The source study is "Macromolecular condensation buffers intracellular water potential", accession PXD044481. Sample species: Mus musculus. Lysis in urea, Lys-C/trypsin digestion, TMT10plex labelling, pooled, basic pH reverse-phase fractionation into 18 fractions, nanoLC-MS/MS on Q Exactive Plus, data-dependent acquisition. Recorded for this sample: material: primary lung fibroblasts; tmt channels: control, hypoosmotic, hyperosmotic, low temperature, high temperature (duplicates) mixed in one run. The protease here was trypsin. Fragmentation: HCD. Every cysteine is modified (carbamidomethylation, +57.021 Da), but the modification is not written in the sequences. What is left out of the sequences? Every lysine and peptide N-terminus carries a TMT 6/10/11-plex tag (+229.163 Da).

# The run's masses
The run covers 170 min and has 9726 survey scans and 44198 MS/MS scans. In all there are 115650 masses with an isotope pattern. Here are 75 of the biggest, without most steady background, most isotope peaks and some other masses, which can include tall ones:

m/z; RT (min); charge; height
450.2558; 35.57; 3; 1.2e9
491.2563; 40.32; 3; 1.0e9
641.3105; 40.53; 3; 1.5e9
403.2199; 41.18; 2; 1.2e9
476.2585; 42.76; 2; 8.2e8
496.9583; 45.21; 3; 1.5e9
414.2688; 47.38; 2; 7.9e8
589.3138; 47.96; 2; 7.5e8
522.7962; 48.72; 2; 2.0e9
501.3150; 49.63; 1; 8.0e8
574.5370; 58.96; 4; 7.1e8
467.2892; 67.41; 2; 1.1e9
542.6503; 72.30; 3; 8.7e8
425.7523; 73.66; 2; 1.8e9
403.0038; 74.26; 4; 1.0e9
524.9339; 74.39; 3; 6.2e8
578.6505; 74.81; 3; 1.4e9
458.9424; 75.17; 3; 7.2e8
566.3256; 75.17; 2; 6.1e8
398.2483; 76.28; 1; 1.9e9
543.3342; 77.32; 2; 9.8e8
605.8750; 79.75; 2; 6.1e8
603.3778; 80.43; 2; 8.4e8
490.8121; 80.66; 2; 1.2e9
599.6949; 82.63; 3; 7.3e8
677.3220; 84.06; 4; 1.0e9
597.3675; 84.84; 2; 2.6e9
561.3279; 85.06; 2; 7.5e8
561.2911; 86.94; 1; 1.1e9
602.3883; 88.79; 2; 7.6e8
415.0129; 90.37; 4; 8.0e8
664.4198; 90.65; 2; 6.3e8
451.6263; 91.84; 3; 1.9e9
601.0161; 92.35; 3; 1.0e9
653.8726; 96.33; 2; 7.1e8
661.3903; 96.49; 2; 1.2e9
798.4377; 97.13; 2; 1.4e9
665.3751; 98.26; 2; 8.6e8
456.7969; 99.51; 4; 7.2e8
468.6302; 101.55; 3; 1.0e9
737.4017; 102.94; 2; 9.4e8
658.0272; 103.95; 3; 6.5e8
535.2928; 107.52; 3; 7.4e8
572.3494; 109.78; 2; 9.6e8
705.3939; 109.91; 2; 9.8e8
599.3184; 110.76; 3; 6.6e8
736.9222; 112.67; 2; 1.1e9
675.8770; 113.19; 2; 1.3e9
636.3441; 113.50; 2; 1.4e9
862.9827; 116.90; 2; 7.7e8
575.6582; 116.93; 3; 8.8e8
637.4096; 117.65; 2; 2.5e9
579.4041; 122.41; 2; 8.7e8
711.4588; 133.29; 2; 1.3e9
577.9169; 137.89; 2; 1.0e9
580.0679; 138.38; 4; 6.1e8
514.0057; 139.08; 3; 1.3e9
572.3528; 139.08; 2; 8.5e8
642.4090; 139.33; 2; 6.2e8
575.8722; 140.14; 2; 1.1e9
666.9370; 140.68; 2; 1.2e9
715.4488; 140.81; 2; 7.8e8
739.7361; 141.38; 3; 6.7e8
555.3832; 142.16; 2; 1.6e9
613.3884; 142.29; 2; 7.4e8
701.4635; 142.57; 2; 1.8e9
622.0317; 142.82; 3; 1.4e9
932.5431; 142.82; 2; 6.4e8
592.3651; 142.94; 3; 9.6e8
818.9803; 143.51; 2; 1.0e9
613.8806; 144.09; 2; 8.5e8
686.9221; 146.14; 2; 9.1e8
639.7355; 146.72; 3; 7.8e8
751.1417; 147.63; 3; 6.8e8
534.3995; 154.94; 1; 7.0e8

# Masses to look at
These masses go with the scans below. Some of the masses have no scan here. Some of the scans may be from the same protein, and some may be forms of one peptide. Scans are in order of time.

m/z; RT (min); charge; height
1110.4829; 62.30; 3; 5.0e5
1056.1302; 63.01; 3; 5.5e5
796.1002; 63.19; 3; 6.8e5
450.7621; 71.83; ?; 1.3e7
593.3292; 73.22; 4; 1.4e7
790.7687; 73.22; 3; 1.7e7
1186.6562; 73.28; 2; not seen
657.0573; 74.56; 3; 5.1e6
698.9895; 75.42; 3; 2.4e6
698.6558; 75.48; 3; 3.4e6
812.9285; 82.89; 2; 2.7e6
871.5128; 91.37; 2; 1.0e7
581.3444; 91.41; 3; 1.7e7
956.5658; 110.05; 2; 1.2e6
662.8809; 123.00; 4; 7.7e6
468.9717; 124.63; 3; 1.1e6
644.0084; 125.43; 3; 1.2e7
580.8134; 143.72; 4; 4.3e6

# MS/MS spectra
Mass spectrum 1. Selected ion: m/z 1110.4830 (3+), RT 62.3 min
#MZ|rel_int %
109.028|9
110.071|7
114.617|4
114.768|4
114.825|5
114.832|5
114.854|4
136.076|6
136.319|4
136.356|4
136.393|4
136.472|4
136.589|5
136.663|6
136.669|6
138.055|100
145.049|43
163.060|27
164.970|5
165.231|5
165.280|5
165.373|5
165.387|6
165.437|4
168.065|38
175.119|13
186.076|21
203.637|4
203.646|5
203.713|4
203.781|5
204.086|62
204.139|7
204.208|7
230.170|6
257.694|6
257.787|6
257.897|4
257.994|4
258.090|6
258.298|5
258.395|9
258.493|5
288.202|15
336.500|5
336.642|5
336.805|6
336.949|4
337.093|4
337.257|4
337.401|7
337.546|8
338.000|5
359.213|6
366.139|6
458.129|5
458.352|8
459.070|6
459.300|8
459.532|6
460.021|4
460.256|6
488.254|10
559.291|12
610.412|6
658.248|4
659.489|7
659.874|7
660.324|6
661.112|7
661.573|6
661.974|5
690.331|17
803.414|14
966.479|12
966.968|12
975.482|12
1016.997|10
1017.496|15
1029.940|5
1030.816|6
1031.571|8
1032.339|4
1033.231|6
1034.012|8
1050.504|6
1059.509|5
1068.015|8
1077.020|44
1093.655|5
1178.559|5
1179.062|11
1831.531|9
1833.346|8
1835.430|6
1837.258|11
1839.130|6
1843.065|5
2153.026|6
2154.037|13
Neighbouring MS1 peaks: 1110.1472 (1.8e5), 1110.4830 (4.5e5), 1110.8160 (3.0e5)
Peptide call: EEAMLYHN(+1378.48)QTSELR isolated at M+1 (good, 90%)
Explained peaks: HexNAc fragment oxonium at 138.055; HexNAc oxonium at 204.086; Y1 2+ at 1077.020; HexNAc-2H2O oxonium at 168.065; HexNAc-H2O oxonium at 186.076; b(4) at 690.331; y(2) at 288.202; b(5) at 803.414; y(1) at 175.119; Y1 13C at 2154.037; b(3) at 559.291; Y0 2+ at 975.482; b(6) at 966.479; Y2 2+ 13C at 1179.062; b(2) at 488.254; imm H at 110.071; HexHexNAc oxonium at 366.139; a(2) at 460.256; b(1) at 359.213; cleaved tag at 230.170; Y1 at 2153.026; imm Y at 136.076; Y2 2+ at 1178.559

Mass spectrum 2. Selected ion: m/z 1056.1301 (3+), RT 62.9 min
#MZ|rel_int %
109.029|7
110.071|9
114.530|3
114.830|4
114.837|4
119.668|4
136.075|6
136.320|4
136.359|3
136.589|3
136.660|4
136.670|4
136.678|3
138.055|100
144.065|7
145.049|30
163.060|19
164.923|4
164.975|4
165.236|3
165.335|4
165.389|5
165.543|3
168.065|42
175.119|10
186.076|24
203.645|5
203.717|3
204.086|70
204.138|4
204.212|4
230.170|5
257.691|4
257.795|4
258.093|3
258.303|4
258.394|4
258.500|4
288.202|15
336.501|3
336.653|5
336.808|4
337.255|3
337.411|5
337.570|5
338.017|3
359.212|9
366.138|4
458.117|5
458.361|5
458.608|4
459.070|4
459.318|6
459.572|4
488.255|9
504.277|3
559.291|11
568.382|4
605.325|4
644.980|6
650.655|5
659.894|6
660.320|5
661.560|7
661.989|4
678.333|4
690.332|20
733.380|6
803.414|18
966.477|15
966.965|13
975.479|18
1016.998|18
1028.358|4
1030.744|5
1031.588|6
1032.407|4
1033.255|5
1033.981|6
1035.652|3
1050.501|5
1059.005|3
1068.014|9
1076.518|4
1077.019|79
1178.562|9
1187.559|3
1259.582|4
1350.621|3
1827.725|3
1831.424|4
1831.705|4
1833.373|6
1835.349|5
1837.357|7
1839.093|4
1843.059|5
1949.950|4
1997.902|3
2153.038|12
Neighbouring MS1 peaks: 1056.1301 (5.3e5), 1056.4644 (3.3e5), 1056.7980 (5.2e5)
Peptide call: EEAMLYHN(+1216.42)QTSELR (good, 90%)
Explained peaks: HexNAc fragment oxonium at 138.055; Y1 2+ at 1077.019; HexNAc oxonium at 204.086; HexNAc-2H2O oxonium at 168.065; HexNAc-H2O oxonium at 186.076; b(4) at 690.332; Y0 2+ at 975.479; b(5) at 803.414; b(6) at 966.477; y(2) at 288.202; Y1 at 2153.038; b(3) at 559.291; y(1) at 175.119; Y2 2+ at 1178.562; b(1) at 359.212; imm H at 110.071; b(2) at 488.255; HexNAc fragment oxonium at 144.065; imm Y at 136.075; y(6) at 733.380; cleaved tag at 230.170; Y0 3+ at 650.655; HexHexNAc oxonium at 366.138; y(5) at 605.325; Y3 2+ at 1259.582; Y0 at 1949.950; y(4) at 504.277

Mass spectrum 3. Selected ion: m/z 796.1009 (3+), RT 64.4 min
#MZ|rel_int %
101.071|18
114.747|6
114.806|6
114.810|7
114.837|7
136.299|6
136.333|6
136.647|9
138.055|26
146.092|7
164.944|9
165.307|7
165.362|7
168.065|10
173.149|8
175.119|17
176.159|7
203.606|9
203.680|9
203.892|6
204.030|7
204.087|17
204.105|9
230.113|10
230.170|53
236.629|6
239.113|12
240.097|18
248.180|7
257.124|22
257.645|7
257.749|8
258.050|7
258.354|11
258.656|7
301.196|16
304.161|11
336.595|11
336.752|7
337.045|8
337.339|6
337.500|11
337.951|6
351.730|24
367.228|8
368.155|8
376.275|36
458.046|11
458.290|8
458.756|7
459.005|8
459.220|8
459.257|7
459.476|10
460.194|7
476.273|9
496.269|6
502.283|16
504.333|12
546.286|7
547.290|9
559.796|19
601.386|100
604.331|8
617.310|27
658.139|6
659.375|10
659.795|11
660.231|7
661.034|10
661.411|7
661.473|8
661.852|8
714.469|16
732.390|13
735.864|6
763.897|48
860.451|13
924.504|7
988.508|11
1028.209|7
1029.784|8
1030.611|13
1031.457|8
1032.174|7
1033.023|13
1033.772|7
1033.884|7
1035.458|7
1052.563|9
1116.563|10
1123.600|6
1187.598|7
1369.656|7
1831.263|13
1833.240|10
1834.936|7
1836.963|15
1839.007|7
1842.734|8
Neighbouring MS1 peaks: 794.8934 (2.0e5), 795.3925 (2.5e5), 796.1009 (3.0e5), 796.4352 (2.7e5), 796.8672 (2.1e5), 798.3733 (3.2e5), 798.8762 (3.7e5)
Peptide call: VM(+15.99)QQQQQATQQQLPQK (firm, 99%)
Explained peaks: y(3) at 601.386; cleaved tag at 230.170; y(1) at 376.275; imm Q at 101.071; y(4) at 714.469; y(3) 2+ at 301.196; b(4) at 732.390; b(5) at 860.451; y(2) at 504.333; b(6) at 988.508; b(7) at 1116.563; b(7)-CH4SO at 1052.563; b(2) at 476.273; b(3) at 604.331; b(8) at 1187.598; b(6)-CH4SO at 924.504; b(8)-CH4SO at 1123.600

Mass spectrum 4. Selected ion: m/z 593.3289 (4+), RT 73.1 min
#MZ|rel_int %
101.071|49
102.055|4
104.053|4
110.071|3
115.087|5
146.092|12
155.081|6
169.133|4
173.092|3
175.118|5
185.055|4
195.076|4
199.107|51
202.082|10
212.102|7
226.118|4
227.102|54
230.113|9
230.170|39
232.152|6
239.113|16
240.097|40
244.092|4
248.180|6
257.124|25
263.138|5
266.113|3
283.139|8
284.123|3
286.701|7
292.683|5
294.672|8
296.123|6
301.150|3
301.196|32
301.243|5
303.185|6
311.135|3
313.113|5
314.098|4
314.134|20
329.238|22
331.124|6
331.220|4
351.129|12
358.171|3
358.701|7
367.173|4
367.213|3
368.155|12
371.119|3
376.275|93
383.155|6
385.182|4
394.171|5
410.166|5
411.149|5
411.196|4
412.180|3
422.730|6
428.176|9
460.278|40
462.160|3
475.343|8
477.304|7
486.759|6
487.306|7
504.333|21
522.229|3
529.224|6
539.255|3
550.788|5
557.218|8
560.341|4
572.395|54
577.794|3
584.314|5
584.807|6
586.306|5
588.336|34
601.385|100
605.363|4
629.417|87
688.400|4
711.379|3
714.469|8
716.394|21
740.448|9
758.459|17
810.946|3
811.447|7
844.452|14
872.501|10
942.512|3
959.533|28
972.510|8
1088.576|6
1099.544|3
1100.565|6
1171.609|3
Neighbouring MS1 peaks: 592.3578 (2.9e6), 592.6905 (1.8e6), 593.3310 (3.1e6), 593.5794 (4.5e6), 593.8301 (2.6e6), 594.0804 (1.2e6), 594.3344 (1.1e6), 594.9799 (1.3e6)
Against scan 3, the neutral mass is about 15.99 Da lighter. The peaks in common include that scan's y(1), y(2), y(3), y(3) 2+ and y(4). Moved by the same mass: that scan's b(2) to 460.278, b(3) to 588.336, b(4) to 716.394, b(5) to 844.452, b(6) to 972.510.
Peptide call: VMQQQQQATQQQLPQK (firm, 99%)
Explained peaks: y(3) at 601.385; y(1) at 376.275; imm Q at 101.071; b(2) at 460.278; cleaved tag at 230.170; b(3) at 588.336; y(3) 2+ at 301.196; b(1) at 329.238; b(4) at 716.394; y(2) at 504.333; b(5) at 844.452; b(6) at 972.510; y(4) at 714.469; QAT-H2O internal at 283.139; y(2)-NH3 at 487.306; b(7) at 1100.565; a(1) at 301.243; y(3)-NH3 2+ at 292.683; a(3) at 560.341; QQQ internal at 385.182; a(4) at 688.400; imm M at 104.053; QAT internal at 301.150; b(8) at 1171.609; TQQ internal at 358.171

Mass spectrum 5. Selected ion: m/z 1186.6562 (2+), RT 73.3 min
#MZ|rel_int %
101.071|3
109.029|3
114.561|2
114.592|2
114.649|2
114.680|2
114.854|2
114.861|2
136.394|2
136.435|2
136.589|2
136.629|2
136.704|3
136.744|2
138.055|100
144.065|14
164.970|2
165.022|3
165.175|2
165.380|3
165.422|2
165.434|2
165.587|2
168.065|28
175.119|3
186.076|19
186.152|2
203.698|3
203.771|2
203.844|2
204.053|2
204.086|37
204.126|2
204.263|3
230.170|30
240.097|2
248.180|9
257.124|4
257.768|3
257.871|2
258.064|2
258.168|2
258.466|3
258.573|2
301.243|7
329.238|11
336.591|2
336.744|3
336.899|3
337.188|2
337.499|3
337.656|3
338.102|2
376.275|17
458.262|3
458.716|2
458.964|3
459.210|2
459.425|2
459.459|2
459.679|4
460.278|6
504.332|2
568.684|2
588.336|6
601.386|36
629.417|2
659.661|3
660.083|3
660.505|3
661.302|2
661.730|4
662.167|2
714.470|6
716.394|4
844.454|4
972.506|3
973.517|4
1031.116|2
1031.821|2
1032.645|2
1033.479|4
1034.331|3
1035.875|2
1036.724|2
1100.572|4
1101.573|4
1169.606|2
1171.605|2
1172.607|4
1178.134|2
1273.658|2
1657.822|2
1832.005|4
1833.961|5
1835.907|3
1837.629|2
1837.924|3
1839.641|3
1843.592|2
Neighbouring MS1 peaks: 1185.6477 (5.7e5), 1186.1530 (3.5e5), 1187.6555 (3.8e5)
Peptide call: VMQQQQQATQQQLPQK isolated at M+2 (good, 95%)
Explained peaks: y(3) at 601.386; cleaved tag at 230.170; y(1) at 376.275; b(1) at 329.238; a(1) at 301.243; y(4) at 714.470; b(2) at 460.278; b(3) at 588.336; b(7) 13C at 1101.573; b(5) at 844.454; b(4) at 716.394; b(7) at 1100.572; b(6) 13C at 973.517; b(8) 13C at 1172.607; b(6) at 972.506; imm Q at 101.071; y(2) at 504.332; b(8) at 1171.605

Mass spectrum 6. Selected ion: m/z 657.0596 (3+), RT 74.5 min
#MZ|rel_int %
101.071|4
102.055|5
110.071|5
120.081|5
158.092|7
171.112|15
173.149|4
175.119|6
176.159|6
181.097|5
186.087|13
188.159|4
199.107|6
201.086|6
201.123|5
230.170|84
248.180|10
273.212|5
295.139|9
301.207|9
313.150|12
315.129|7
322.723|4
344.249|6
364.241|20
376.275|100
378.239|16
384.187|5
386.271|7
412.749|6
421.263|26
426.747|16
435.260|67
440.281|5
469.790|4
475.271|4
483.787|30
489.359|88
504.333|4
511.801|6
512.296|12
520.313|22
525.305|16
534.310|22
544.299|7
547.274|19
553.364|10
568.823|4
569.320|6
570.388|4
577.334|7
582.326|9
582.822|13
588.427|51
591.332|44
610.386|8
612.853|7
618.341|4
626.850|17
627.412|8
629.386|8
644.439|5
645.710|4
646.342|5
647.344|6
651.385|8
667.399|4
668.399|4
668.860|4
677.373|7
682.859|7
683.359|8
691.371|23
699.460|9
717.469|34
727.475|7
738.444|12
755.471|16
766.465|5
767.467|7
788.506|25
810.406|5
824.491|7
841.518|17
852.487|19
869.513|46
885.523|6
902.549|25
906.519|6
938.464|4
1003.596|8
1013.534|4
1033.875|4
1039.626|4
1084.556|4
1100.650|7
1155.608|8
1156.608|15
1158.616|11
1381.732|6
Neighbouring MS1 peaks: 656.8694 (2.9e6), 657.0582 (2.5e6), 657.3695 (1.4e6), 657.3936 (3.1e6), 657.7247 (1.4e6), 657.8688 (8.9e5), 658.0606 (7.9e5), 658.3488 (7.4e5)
Peptide call: RALGQNPTNAEVLK (firm, 99%)
Explained peaks: y(1) at 376.275; y(2) at 489.359; cleaved tag at 230.170; b(6) 2+ at 435.260; y(3) at 588.427; b(6) at 869.513; b(9) 2+ at 591.332; y(4) at 717.469; b(7) 2+ at 483.787; y(6) at 902.549; y(5) at 788.506; b(11) 2+ at 691.371; b(8) 2+ at 534.310; b(6)-NH3 at 852.487; b(10) 2+ at 626.850; a(6) at 841.518; b(6)-NH3 2+ at 426.747; b(8)-H2O 2+ at 525.305; b(5) at 755.471; b(5) 2+ at 378.239; LG internal at 171.112; GQ internal at 186.087; b(9)-NH3 2+ at 582.822; NPT internal at 313.150; b(5)-NH3 at 738.444; b(3)-NH3 at 553.364; b(9)-H2O 2+ at 582.326; y(4)-H2O at 699.460; NPT-H2O internal at 295.139; b(4)-NH3 at 610.386; parent-NH3 3+ at 651.385; b(4) at 627.412; b(11)-NH3 2+ 13C at 683.359; y(7) at 1003.596; b(1) at 386.271; b(11)-NH3 2+ at 682.859; a(5) at 727.475; y(8) at 1100.650; NAE internal at 315.129; GQ-CO internal at 158.092; y(6)-NH3 at 885.523; AE internal at 201.086; b(11) at 1381.732; PT internal at 199.107; b(2)-NH3 at 440.281; PT-H2O internal at 181.097; imm E at 102.055; PTNA internal at 384.187; b(7)-NH3 2+ at 475.271; imm Q at 101.071; b(3) at 570.388; b(10)-NH3 2+ at 618.341

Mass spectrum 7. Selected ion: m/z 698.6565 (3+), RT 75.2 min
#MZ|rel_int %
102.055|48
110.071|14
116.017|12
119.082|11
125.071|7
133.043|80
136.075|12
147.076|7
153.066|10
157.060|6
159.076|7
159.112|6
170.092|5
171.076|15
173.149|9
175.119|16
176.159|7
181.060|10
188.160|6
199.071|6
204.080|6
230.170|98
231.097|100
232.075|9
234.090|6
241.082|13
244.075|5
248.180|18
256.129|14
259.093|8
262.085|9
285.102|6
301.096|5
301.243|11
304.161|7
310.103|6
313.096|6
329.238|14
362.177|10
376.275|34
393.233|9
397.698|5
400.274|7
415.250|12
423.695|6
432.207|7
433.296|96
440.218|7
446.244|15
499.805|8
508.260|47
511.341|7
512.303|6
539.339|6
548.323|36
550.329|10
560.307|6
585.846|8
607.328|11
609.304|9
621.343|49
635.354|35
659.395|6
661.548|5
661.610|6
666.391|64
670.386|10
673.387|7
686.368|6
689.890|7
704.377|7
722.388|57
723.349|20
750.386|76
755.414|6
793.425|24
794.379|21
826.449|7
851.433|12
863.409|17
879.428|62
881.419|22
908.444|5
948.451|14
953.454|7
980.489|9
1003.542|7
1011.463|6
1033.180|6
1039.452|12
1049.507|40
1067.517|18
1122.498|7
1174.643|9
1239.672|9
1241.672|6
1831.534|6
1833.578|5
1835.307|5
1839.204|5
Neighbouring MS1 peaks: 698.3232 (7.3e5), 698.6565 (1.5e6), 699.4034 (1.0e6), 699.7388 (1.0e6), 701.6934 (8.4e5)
Peptide call: YDLEECTCASSDGK isolated at M+1 (firm, 99%)
Explained peaks: cleaved tag at 230.170; y(2) at 433.296; imm C(cam) at 133.043; b(4) at 750.386; b(5) at 879.428; y(5) at 722.388; b(3) at 621.343; imm E at 102.055; b(2) at 508.260; y(3) at 548.323; y(4) at 635.354; y(1) at 376.275; y(6) at 793.425; b(6) at 1039.452; imm Y at 136.075; a(5) at 851.433; b(1) at 393.233; b(7)-H2O at 1122.498; y(7) at 953.454; y(5)-H2O at 704.377; a(6) at 1011.463

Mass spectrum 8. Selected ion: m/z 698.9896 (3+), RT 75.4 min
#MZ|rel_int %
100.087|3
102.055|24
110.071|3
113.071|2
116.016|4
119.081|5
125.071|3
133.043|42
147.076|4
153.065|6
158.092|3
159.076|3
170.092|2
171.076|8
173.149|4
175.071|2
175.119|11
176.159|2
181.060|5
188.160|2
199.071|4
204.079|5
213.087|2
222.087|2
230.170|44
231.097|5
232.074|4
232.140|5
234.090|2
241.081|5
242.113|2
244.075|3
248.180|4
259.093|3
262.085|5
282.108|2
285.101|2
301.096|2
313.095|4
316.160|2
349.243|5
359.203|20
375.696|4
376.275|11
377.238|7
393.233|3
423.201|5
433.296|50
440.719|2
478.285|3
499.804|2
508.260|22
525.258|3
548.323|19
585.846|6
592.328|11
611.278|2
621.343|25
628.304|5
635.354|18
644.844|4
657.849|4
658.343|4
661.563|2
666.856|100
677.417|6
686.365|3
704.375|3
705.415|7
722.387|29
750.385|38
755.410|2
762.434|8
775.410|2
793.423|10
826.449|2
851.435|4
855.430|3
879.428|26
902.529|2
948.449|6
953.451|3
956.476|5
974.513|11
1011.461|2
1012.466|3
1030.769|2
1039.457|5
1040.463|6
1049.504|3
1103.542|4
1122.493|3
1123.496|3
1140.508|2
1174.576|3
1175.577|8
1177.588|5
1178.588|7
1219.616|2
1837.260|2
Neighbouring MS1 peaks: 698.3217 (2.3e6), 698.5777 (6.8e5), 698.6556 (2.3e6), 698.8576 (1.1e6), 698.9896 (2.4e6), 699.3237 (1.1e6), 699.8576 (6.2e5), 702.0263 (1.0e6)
Peptide call: YDLEECTCASSDGK isolated at M+2 (firm, 99%)
Explained peaks: y(2) at 433.296; cleaved tag at 230.170; imm C(cam) at 133.043; b(4) at 750.385; y(5) at 722.387; b(5) at 879.428; b(3) at 621.343; imm E at 102.055; b(2) at 508.260; y(3) at 548.323; y(4) at 635.354; y(1) at 376.275; y(6) at 793.423; b(6) 13C at 1040.463; b(6) at 1039.457; a(5) at 851.435; b(1) at 393.233; b(7)-H2O 13C at 1123.496; a(6) 13C at 1012.466; b(7)-H2O at 1122.493; y(5)-H2O at 704.375; y(7) at 953.451; b(7) at 1140.508; a(6) at 1011.461; y(6)-H2O at 775.410

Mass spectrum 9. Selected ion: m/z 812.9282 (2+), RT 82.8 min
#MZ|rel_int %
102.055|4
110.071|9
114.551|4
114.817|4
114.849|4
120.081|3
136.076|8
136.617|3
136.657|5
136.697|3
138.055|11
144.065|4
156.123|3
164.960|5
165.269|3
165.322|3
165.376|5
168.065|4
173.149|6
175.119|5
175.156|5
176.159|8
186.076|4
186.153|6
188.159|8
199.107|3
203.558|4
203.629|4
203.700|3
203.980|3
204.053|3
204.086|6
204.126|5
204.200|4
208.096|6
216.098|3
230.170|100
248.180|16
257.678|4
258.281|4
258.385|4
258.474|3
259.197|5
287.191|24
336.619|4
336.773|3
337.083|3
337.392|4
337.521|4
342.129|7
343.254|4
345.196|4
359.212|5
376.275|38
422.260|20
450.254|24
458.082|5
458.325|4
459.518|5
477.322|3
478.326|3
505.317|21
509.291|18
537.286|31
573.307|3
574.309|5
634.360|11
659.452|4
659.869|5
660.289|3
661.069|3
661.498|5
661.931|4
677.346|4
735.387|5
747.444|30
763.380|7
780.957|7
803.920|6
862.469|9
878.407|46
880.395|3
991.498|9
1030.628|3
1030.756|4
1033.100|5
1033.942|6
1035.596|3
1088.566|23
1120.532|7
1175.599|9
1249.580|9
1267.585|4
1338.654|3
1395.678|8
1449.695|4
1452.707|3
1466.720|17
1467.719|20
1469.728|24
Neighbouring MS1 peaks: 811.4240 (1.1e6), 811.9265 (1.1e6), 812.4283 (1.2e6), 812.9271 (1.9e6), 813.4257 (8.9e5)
Peptide call: GYSPEDLEEK (firm, 99%)
Explained peaks: cleaved tag at 230.170; b(6) at 878.407; y(1) at 376.275; b(3) at 537.286; y(4) at 747.444; b(1) at 287.191; b(2) at 450.254; y(7) at 1088.566; y(2) at 505.317; a(2) at 422.260; a(3) at 509.291; y(3) at 634.360; b(7) at 991.498; b(9) at 1249.580; y(8) at 1175.599; y(5) at 862.469; imm Y at 136.076; PED internal at 342.129; b(8) at 1120.532; b(5) at 763.380; parent-H2O 2+ at 803.920; a(5) at 735.387; a(1) at 259.197; imm E at 102.055; y(9) at 1338.654

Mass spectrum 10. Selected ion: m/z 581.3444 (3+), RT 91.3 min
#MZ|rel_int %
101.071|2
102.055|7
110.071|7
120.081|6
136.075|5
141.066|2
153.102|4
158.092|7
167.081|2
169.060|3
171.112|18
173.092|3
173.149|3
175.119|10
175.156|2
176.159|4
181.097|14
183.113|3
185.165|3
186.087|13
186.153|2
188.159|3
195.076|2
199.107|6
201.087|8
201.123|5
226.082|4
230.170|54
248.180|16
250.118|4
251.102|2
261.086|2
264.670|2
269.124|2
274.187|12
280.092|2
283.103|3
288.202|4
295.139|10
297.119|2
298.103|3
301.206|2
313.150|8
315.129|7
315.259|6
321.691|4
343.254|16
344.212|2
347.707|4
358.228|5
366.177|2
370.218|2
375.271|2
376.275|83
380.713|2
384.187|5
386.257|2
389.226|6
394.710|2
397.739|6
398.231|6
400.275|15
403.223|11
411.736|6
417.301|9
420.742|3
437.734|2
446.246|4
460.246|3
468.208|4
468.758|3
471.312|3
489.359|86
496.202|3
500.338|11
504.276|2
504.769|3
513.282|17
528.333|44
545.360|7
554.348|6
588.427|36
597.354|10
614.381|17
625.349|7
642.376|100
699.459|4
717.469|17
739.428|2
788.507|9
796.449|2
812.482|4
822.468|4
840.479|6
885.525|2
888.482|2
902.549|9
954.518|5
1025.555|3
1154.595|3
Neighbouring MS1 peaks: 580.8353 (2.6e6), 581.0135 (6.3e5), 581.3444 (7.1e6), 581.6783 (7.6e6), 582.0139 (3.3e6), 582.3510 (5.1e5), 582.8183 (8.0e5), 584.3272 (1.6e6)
Against scan 6, the neutral mass is about 227.15 Da lighter. The peaks in common include that scan's y(1), y(2), y(3), y(4), y(5) and y(6). Shifted by that mass: scan 6's b(4) to 400.275 (b(2) here), b(5) to 528.333 (b(3) here), b(6) to 642.376 (b(4) here), b(11) to 1154.595 (b(9) here).
Peptide call: LGQNPTNAEVLK (firm, 99%)
Explained peaks: b(4) at 642.376; y(2) at 489.359; y(1) at 376.275; cleaved tag at 230.170; b(3) at 528.333; y(3) at 588.427; PT-CO internal at 171.112; a(4) at 614.381; y(4) at 717.469; b(1) at 343.254; b(2) at 400.275; PT-H2O internal at 181.097; GQ internal at 186.087; a(3) at 500.338; NPT-H2O internal at 295.139; y(6) at 902.549; y(5) at 788.507; AE internal at 201.087; NPT internal at 313.150; imm E at 102.055; b(4)-NH3 at 625.349; GQ-CO internal at 158.092; NAE internal at 315.129; b(6) at 840.479; PT internal at 199.107; a(1) at 315.259; PTNA internal at 384.187; b(7) at 954.518; y(4)-H2O at 699.459; b(6)-H2O at 822.468; a(6) at 812.482; b(9) at 1154.595; b(8) at 1025.555; AE-CO internal at 173.092; imm Q at 101.071; y(6)-NH3 at 885.525; b(5) at 739.428; NAE-H2O internal at 297.119

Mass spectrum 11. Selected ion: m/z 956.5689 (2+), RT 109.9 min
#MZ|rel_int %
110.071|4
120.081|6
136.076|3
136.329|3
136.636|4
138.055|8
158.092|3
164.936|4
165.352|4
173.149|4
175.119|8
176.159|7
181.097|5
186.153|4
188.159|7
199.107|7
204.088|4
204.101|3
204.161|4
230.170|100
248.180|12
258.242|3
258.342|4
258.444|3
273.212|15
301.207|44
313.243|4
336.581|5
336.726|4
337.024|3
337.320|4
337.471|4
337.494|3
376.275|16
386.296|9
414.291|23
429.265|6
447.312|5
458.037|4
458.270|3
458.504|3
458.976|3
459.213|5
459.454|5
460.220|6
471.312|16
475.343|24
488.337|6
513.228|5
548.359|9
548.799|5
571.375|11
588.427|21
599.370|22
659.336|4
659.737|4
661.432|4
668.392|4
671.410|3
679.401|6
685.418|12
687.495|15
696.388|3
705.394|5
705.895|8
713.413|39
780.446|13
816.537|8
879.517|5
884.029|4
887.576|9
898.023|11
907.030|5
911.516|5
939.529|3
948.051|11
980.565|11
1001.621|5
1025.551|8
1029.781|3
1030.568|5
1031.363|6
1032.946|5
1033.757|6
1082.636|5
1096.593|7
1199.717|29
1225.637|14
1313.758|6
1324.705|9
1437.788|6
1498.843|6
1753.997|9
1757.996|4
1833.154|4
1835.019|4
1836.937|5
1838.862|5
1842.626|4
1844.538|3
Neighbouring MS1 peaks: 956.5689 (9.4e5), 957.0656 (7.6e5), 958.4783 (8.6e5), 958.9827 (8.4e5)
Peptide call: ALGQNPTNAEVLKV (firm, 99%)
Explained peaks: cleaved tag at 230.170; b(1) at 301.207; b(5) at 713.413; y(9) at 1199.717; y(2) at 475.343; b(2) at 414.291; b(4) at 599.370; y(3) at 588.427; b(3) at 471.312; y(4) at 687.495; a(1) at 273.212; b(10) at 1225.637; a(5) at 685.418; parent-NH3 2+ at 948.051; b(13) 2+ at 898.023; a(4) at 571.375; y(6) at 887.576; a(2) at 386.296; b(11) at 1324.705; b(8) at 1025.551; y(5) at 816.537; b(9) at 1096.593; PT internal at 199.107; y(12) at 1498.843; y(10) at 1313.758; b(12) at 1437.788; PT-H2O internal at 181.097; y(7) at 1001.621; PTNAE internal at 513.228; b(7) at 911.516; b(5)-NH3 at 696.388

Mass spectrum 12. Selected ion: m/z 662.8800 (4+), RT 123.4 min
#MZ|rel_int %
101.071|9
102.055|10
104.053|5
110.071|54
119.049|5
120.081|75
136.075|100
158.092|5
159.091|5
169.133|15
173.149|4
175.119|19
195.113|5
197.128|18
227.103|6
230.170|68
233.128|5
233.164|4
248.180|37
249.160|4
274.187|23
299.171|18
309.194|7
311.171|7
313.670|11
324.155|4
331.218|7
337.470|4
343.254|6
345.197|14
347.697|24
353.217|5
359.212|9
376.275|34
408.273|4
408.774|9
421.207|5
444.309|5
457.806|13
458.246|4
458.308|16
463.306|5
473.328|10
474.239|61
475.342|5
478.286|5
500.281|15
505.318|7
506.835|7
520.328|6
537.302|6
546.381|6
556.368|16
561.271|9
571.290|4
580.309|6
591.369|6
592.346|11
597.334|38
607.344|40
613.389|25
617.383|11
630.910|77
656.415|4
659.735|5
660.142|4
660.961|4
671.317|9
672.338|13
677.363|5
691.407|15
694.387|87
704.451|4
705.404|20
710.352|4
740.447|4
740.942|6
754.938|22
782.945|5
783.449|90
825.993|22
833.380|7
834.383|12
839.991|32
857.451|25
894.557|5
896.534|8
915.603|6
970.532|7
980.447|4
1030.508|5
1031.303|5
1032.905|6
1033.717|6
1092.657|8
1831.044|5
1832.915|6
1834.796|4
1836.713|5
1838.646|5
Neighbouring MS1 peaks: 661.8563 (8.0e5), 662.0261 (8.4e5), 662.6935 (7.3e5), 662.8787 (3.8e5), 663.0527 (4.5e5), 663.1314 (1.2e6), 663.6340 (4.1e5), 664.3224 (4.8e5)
Peptide call: EDPTPSKPVVGIIYPPPEVR (firm, 99%)
Explained peaks: imm Y at 136.075; b(11) 2+ at 783.449; y(6) at 694.387; cleaved tag at 230.170; b(2) at 474.239; b(7) 2+ at 607.344; y(5) at 597.334; b(12) 2+ at 839.991; y(7) at 857.451; y(6) 2+ at 347.697; y(2) at 274.187; b(10) 2+ at 754.938; b(9) 2+ at 705.404; y(1) at 175.119; y(5) 2+ at 299.171; PV internal at 197.128; y(4) at 500.281; PV-CO internal at 169.133; b(4) at 672.338; imm E at 102.055; b(1) at 359.212; b(13) 2+ at 896.534; y(8) at 970.532; a(1) at 331.218; y(5)-NH3 at 580.309; PE internal at 227.103; PP internal at 195.113; y(6)-NH3 at 677.363; PVVG internal at 353.217; PPPE internal at 421.207; y(1)-NH3 at 158.092; b(3) at 571.290; PTPSK internal at 740.447; PPE internal at 324.155

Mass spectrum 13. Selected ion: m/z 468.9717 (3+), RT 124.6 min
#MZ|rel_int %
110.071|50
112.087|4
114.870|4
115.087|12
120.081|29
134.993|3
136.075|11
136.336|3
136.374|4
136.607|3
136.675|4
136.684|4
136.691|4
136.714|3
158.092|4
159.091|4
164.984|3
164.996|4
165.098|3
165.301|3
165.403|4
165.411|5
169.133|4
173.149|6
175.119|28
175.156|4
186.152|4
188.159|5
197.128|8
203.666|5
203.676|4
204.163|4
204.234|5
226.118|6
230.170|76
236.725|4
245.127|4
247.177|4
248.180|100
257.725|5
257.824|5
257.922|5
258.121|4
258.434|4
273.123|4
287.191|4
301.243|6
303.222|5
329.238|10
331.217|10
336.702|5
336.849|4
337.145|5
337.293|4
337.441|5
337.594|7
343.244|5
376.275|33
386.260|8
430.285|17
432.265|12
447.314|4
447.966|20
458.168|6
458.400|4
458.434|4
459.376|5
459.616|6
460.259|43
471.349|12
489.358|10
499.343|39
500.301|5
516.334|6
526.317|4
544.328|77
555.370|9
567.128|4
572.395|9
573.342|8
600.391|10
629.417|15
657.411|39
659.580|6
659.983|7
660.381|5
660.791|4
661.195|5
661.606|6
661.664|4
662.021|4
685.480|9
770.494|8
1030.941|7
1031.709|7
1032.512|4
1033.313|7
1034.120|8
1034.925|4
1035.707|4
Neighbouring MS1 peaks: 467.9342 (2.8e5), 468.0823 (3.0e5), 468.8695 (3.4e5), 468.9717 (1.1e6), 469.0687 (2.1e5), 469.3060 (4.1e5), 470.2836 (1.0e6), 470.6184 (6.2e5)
Peptide call: not identified

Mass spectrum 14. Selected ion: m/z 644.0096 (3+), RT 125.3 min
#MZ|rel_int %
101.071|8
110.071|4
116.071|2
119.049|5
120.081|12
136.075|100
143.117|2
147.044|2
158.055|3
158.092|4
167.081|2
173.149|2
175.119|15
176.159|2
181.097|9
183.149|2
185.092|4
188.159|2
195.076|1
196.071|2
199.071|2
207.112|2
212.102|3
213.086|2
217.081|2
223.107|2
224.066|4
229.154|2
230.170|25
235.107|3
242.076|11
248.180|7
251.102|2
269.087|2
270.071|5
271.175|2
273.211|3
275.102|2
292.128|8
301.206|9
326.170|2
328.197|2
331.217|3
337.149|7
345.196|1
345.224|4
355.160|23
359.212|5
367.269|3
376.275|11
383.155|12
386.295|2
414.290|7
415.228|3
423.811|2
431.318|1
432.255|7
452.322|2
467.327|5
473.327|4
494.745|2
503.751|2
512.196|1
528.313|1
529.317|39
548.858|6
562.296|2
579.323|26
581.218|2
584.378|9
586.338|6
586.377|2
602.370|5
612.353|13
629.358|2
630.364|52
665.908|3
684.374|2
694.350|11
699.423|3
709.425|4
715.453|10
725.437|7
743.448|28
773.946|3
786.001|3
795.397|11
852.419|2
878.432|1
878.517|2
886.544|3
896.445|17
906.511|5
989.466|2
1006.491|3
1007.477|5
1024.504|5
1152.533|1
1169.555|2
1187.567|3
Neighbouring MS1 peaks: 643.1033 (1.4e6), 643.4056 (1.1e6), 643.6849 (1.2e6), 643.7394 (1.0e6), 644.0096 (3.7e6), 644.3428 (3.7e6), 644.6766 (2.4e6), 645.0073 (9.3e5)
Peptide call: AIDTIYQTTDFSGIR (firm, 99%)
Explained peaks: imm Y at 136.075; b(4) at 630.364; b(3) at 529.317; b(5) at 743.448; y(5) at 579.323; cleaved tag at 230.170; y(8) at 896.445; y(1) at 175.119; b(4)-H2O at 612.353; imm F at 120.081; y(7) at 795.397; y(6) at 694.350; a(5) at 715.453; b(1) at 301.206; YQ internal at 292.128; imm Q at 101.071; b(2) at 414.290; y(4) at 432.255; b(5)-H2O at 725.437; y(9)-NH3 at 1007.477; y(9) at 1024.504; b(6) at 906.511; a(4) at 602.370; y(3) at 345.224; y(1)-NH3 at 158.092; FS internal at 235.107; y(9)-H2O at 1006.491; y(10) at 1187.567; a(1) at 273.211; y(4)-NH3 at 415.228; y(3)-NH3 at 328.197; a(2) at 386.295; DT internal at 217.081; DT-H2O internal at 199.071; FS-CO internal at 207.112; y(5)-NH3 at 562.296; y(10)-H2O at 1169.555; a(6) at 878.517; y(9)-H2O 2+ at 503.751; y(2)-NH3 at 271.175; y(8)-H2O at 878.432

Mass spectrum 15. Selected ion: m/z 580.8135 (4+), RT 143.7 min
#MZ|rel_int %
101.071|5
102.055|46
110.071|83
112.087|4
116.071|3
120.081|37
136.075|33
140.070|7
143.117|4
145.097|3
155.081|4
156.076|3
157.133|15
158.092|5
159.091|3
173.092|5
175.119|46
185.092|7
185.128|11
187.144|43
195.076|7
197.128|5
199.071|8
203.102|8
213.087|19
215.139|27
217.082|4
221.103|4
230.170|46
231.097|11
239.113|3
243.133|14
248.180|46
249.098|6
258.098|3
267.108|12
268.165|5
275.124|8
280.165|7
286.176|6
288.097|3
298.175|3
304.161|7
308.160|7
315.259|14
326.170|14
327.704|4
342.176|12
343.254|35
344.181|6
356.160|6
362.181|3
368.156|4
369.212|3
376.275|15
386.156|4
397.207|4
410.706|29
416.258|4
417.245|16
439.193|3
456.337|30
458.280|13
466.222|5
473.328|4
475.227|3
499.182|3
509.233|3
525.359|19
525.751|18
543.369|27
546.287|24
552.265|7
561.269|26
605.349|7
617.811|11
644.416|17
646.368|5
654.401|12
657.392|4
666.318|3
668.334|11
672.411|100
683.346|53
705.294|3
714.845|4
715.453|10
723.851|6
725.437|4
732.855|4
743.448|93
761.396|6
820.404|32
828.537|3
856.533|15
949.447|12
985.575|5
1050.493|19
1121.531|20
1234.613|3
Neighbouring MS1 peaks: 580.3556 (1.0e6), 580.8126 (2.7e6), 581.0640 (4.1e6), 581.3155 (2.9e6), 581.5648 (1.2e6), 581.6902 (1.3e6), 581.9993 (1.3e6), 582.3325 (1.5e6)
Peptide call: ILSEALETLATEHHELER (firm, 99%)
Explained peaks: b(4) at 672.411; b(5) at 743.448; imm H at 110.071; y(5) at 683.346; imm E at 102.055; y(1) at 175.119; cleaved tag at 230.170; TL-CO internal at 187.144; b(1) at 343.254; y(6) at 820.404; b(2) at 456.337; y(6) 2+ at 410.706; TL internal at 215.139; b(3) at 543.369; y(9) 2+ at 561.269; y(4) at 546.287; y(9) at 1121.531; b(3)-H2O at 525.359; y(8) at 1050.493; ET-H2O internal at 213.087; y(8) 2+ at 525.751; a(4) at 644.416; y(3) at 417.245; AL-CO internal at 157.133; b(6) at 856.533; a(1) at 315.259; LE internal at 243.133; LET-H2O internal at 326.170; y(7) at 949.447; EH internal at 267.108; b(4)-H2O at 654.401; y(5) 2+ at 342.176; y(11) 2+ at 668.334; ET internal at 231.097; y(10) 2+ at 617.811; AL internal at 185.128; a(5) at 715.453; HH internal at 275.124; SE-H2O internal at 199.071; ET-CO internal at 203.102; y(2) at 304.161; y(9)-H2O 2+ at 552.265; LET internal at 344.181; y(12)-H2O 2+ at 723.851; TLA internal at 286.176; EH-H2O internal at 249.098; AT internal at 173.092; y(7)-H2O 2+ at 466.222; TLA-H2O internal at 268.165; TL-H2O internal at 197.128; y(1)-NH3 at 158.092; b(7) at 985.575; y(12) 2+ at 732.855; AT-H2O internal at 155.081; b(5)-H2O at 725.437; TEH internal at 368.156; SE internal at 217.082; imm R-NH3 at 112.087; y(5)-NH3 at 666.318; AT-CO internal at 145.097; ATEH internal at 439.193; HELE internal at 509.233; y(10) at 1234.613; EH-CO internal at 239.113; y(7) 2+ at 475.227; a(6) at 828.537

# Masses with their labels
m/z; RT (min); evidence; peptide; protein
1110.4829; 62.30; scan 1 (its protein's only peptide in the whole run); EEAMLYHN(+1378.48)QTSELR isolated at M+1; P3h4 (rests on one peptide)
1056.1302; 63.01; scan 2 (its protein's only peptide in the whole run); EEAMLYHN(+1216.42)QTSELR; P3h4 (rests on one peptide)
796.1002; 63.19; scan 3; VM(+15.99)QQQQQATQQQLPQK; Sf3a1
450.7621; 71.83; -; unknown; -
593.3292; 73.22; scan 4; VMQQQQQATQQQLPQK; Sf3a1
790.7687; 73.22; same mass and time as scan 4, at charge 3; VMQQQQQATQQQLPQK; Sf3a1
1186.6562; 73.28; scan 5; VMQQQQQATQQQLPQK isolated at M+2; Sf3a1
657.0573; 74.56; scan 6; RALGQNPTNAEVLK; Myl6 (or a close relative)
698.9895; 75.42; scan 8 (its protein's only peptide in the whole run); YDLEECTCASSDGK isolated at M+2; Adam10 (rests on one peptide)
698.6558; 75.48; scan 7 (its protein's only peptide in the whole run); YDLEECTCASSDGK isolated at M+1; Adam10 (rests on one peptide)
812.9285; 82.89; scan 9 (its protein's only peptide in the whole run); GYSPEDLEEK; Gemin6 (rests on one peptide)
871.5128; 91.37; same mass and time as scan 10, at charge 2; LGQNPTNAEVLK; Myl6 (or a close relative)
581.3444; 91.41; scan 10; LGQNPTNAEVLK; Myl6 (or a close relative)
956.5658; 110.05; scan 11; ALGQNPTNAEVLKV; Myl6 (or a close relative)
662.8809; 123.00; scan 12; EDPTPSKPVVGIIYPPPEVR; Sf3a1
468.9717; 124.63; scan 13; unknown; -
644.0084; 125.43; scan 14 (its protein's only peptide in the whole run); AIDTIYQTTDFSGIR; Adam10 (rests on one peptide)
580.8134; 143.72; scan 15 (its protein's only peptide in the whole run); ILSEALETLATEHHELER; Osbpl1a (rests on one peptide)

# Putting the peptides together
- Scans 3, 4, 5 and 12: 2 peptides of Splicing factor 3A subunit 1 (Sf3a1, Q8K4Z5). These scans cover residues 31-50 and 116-131 of its 791 residues.
- Scans 6, 10 and 11: 3 peptides of Myosin light polypeptide 6 (Myl6, Q60605). These scans cover residues 37-51 of its 151 residues. Each could also come from a close relative.
- Scans 7, 8 and 14: 2 peptides of Disintegrin and metalloproteinase domain-containing protein 10 (Adam10, O35598). These scans cover residues 253-267 and 576-589 of its 749 residues.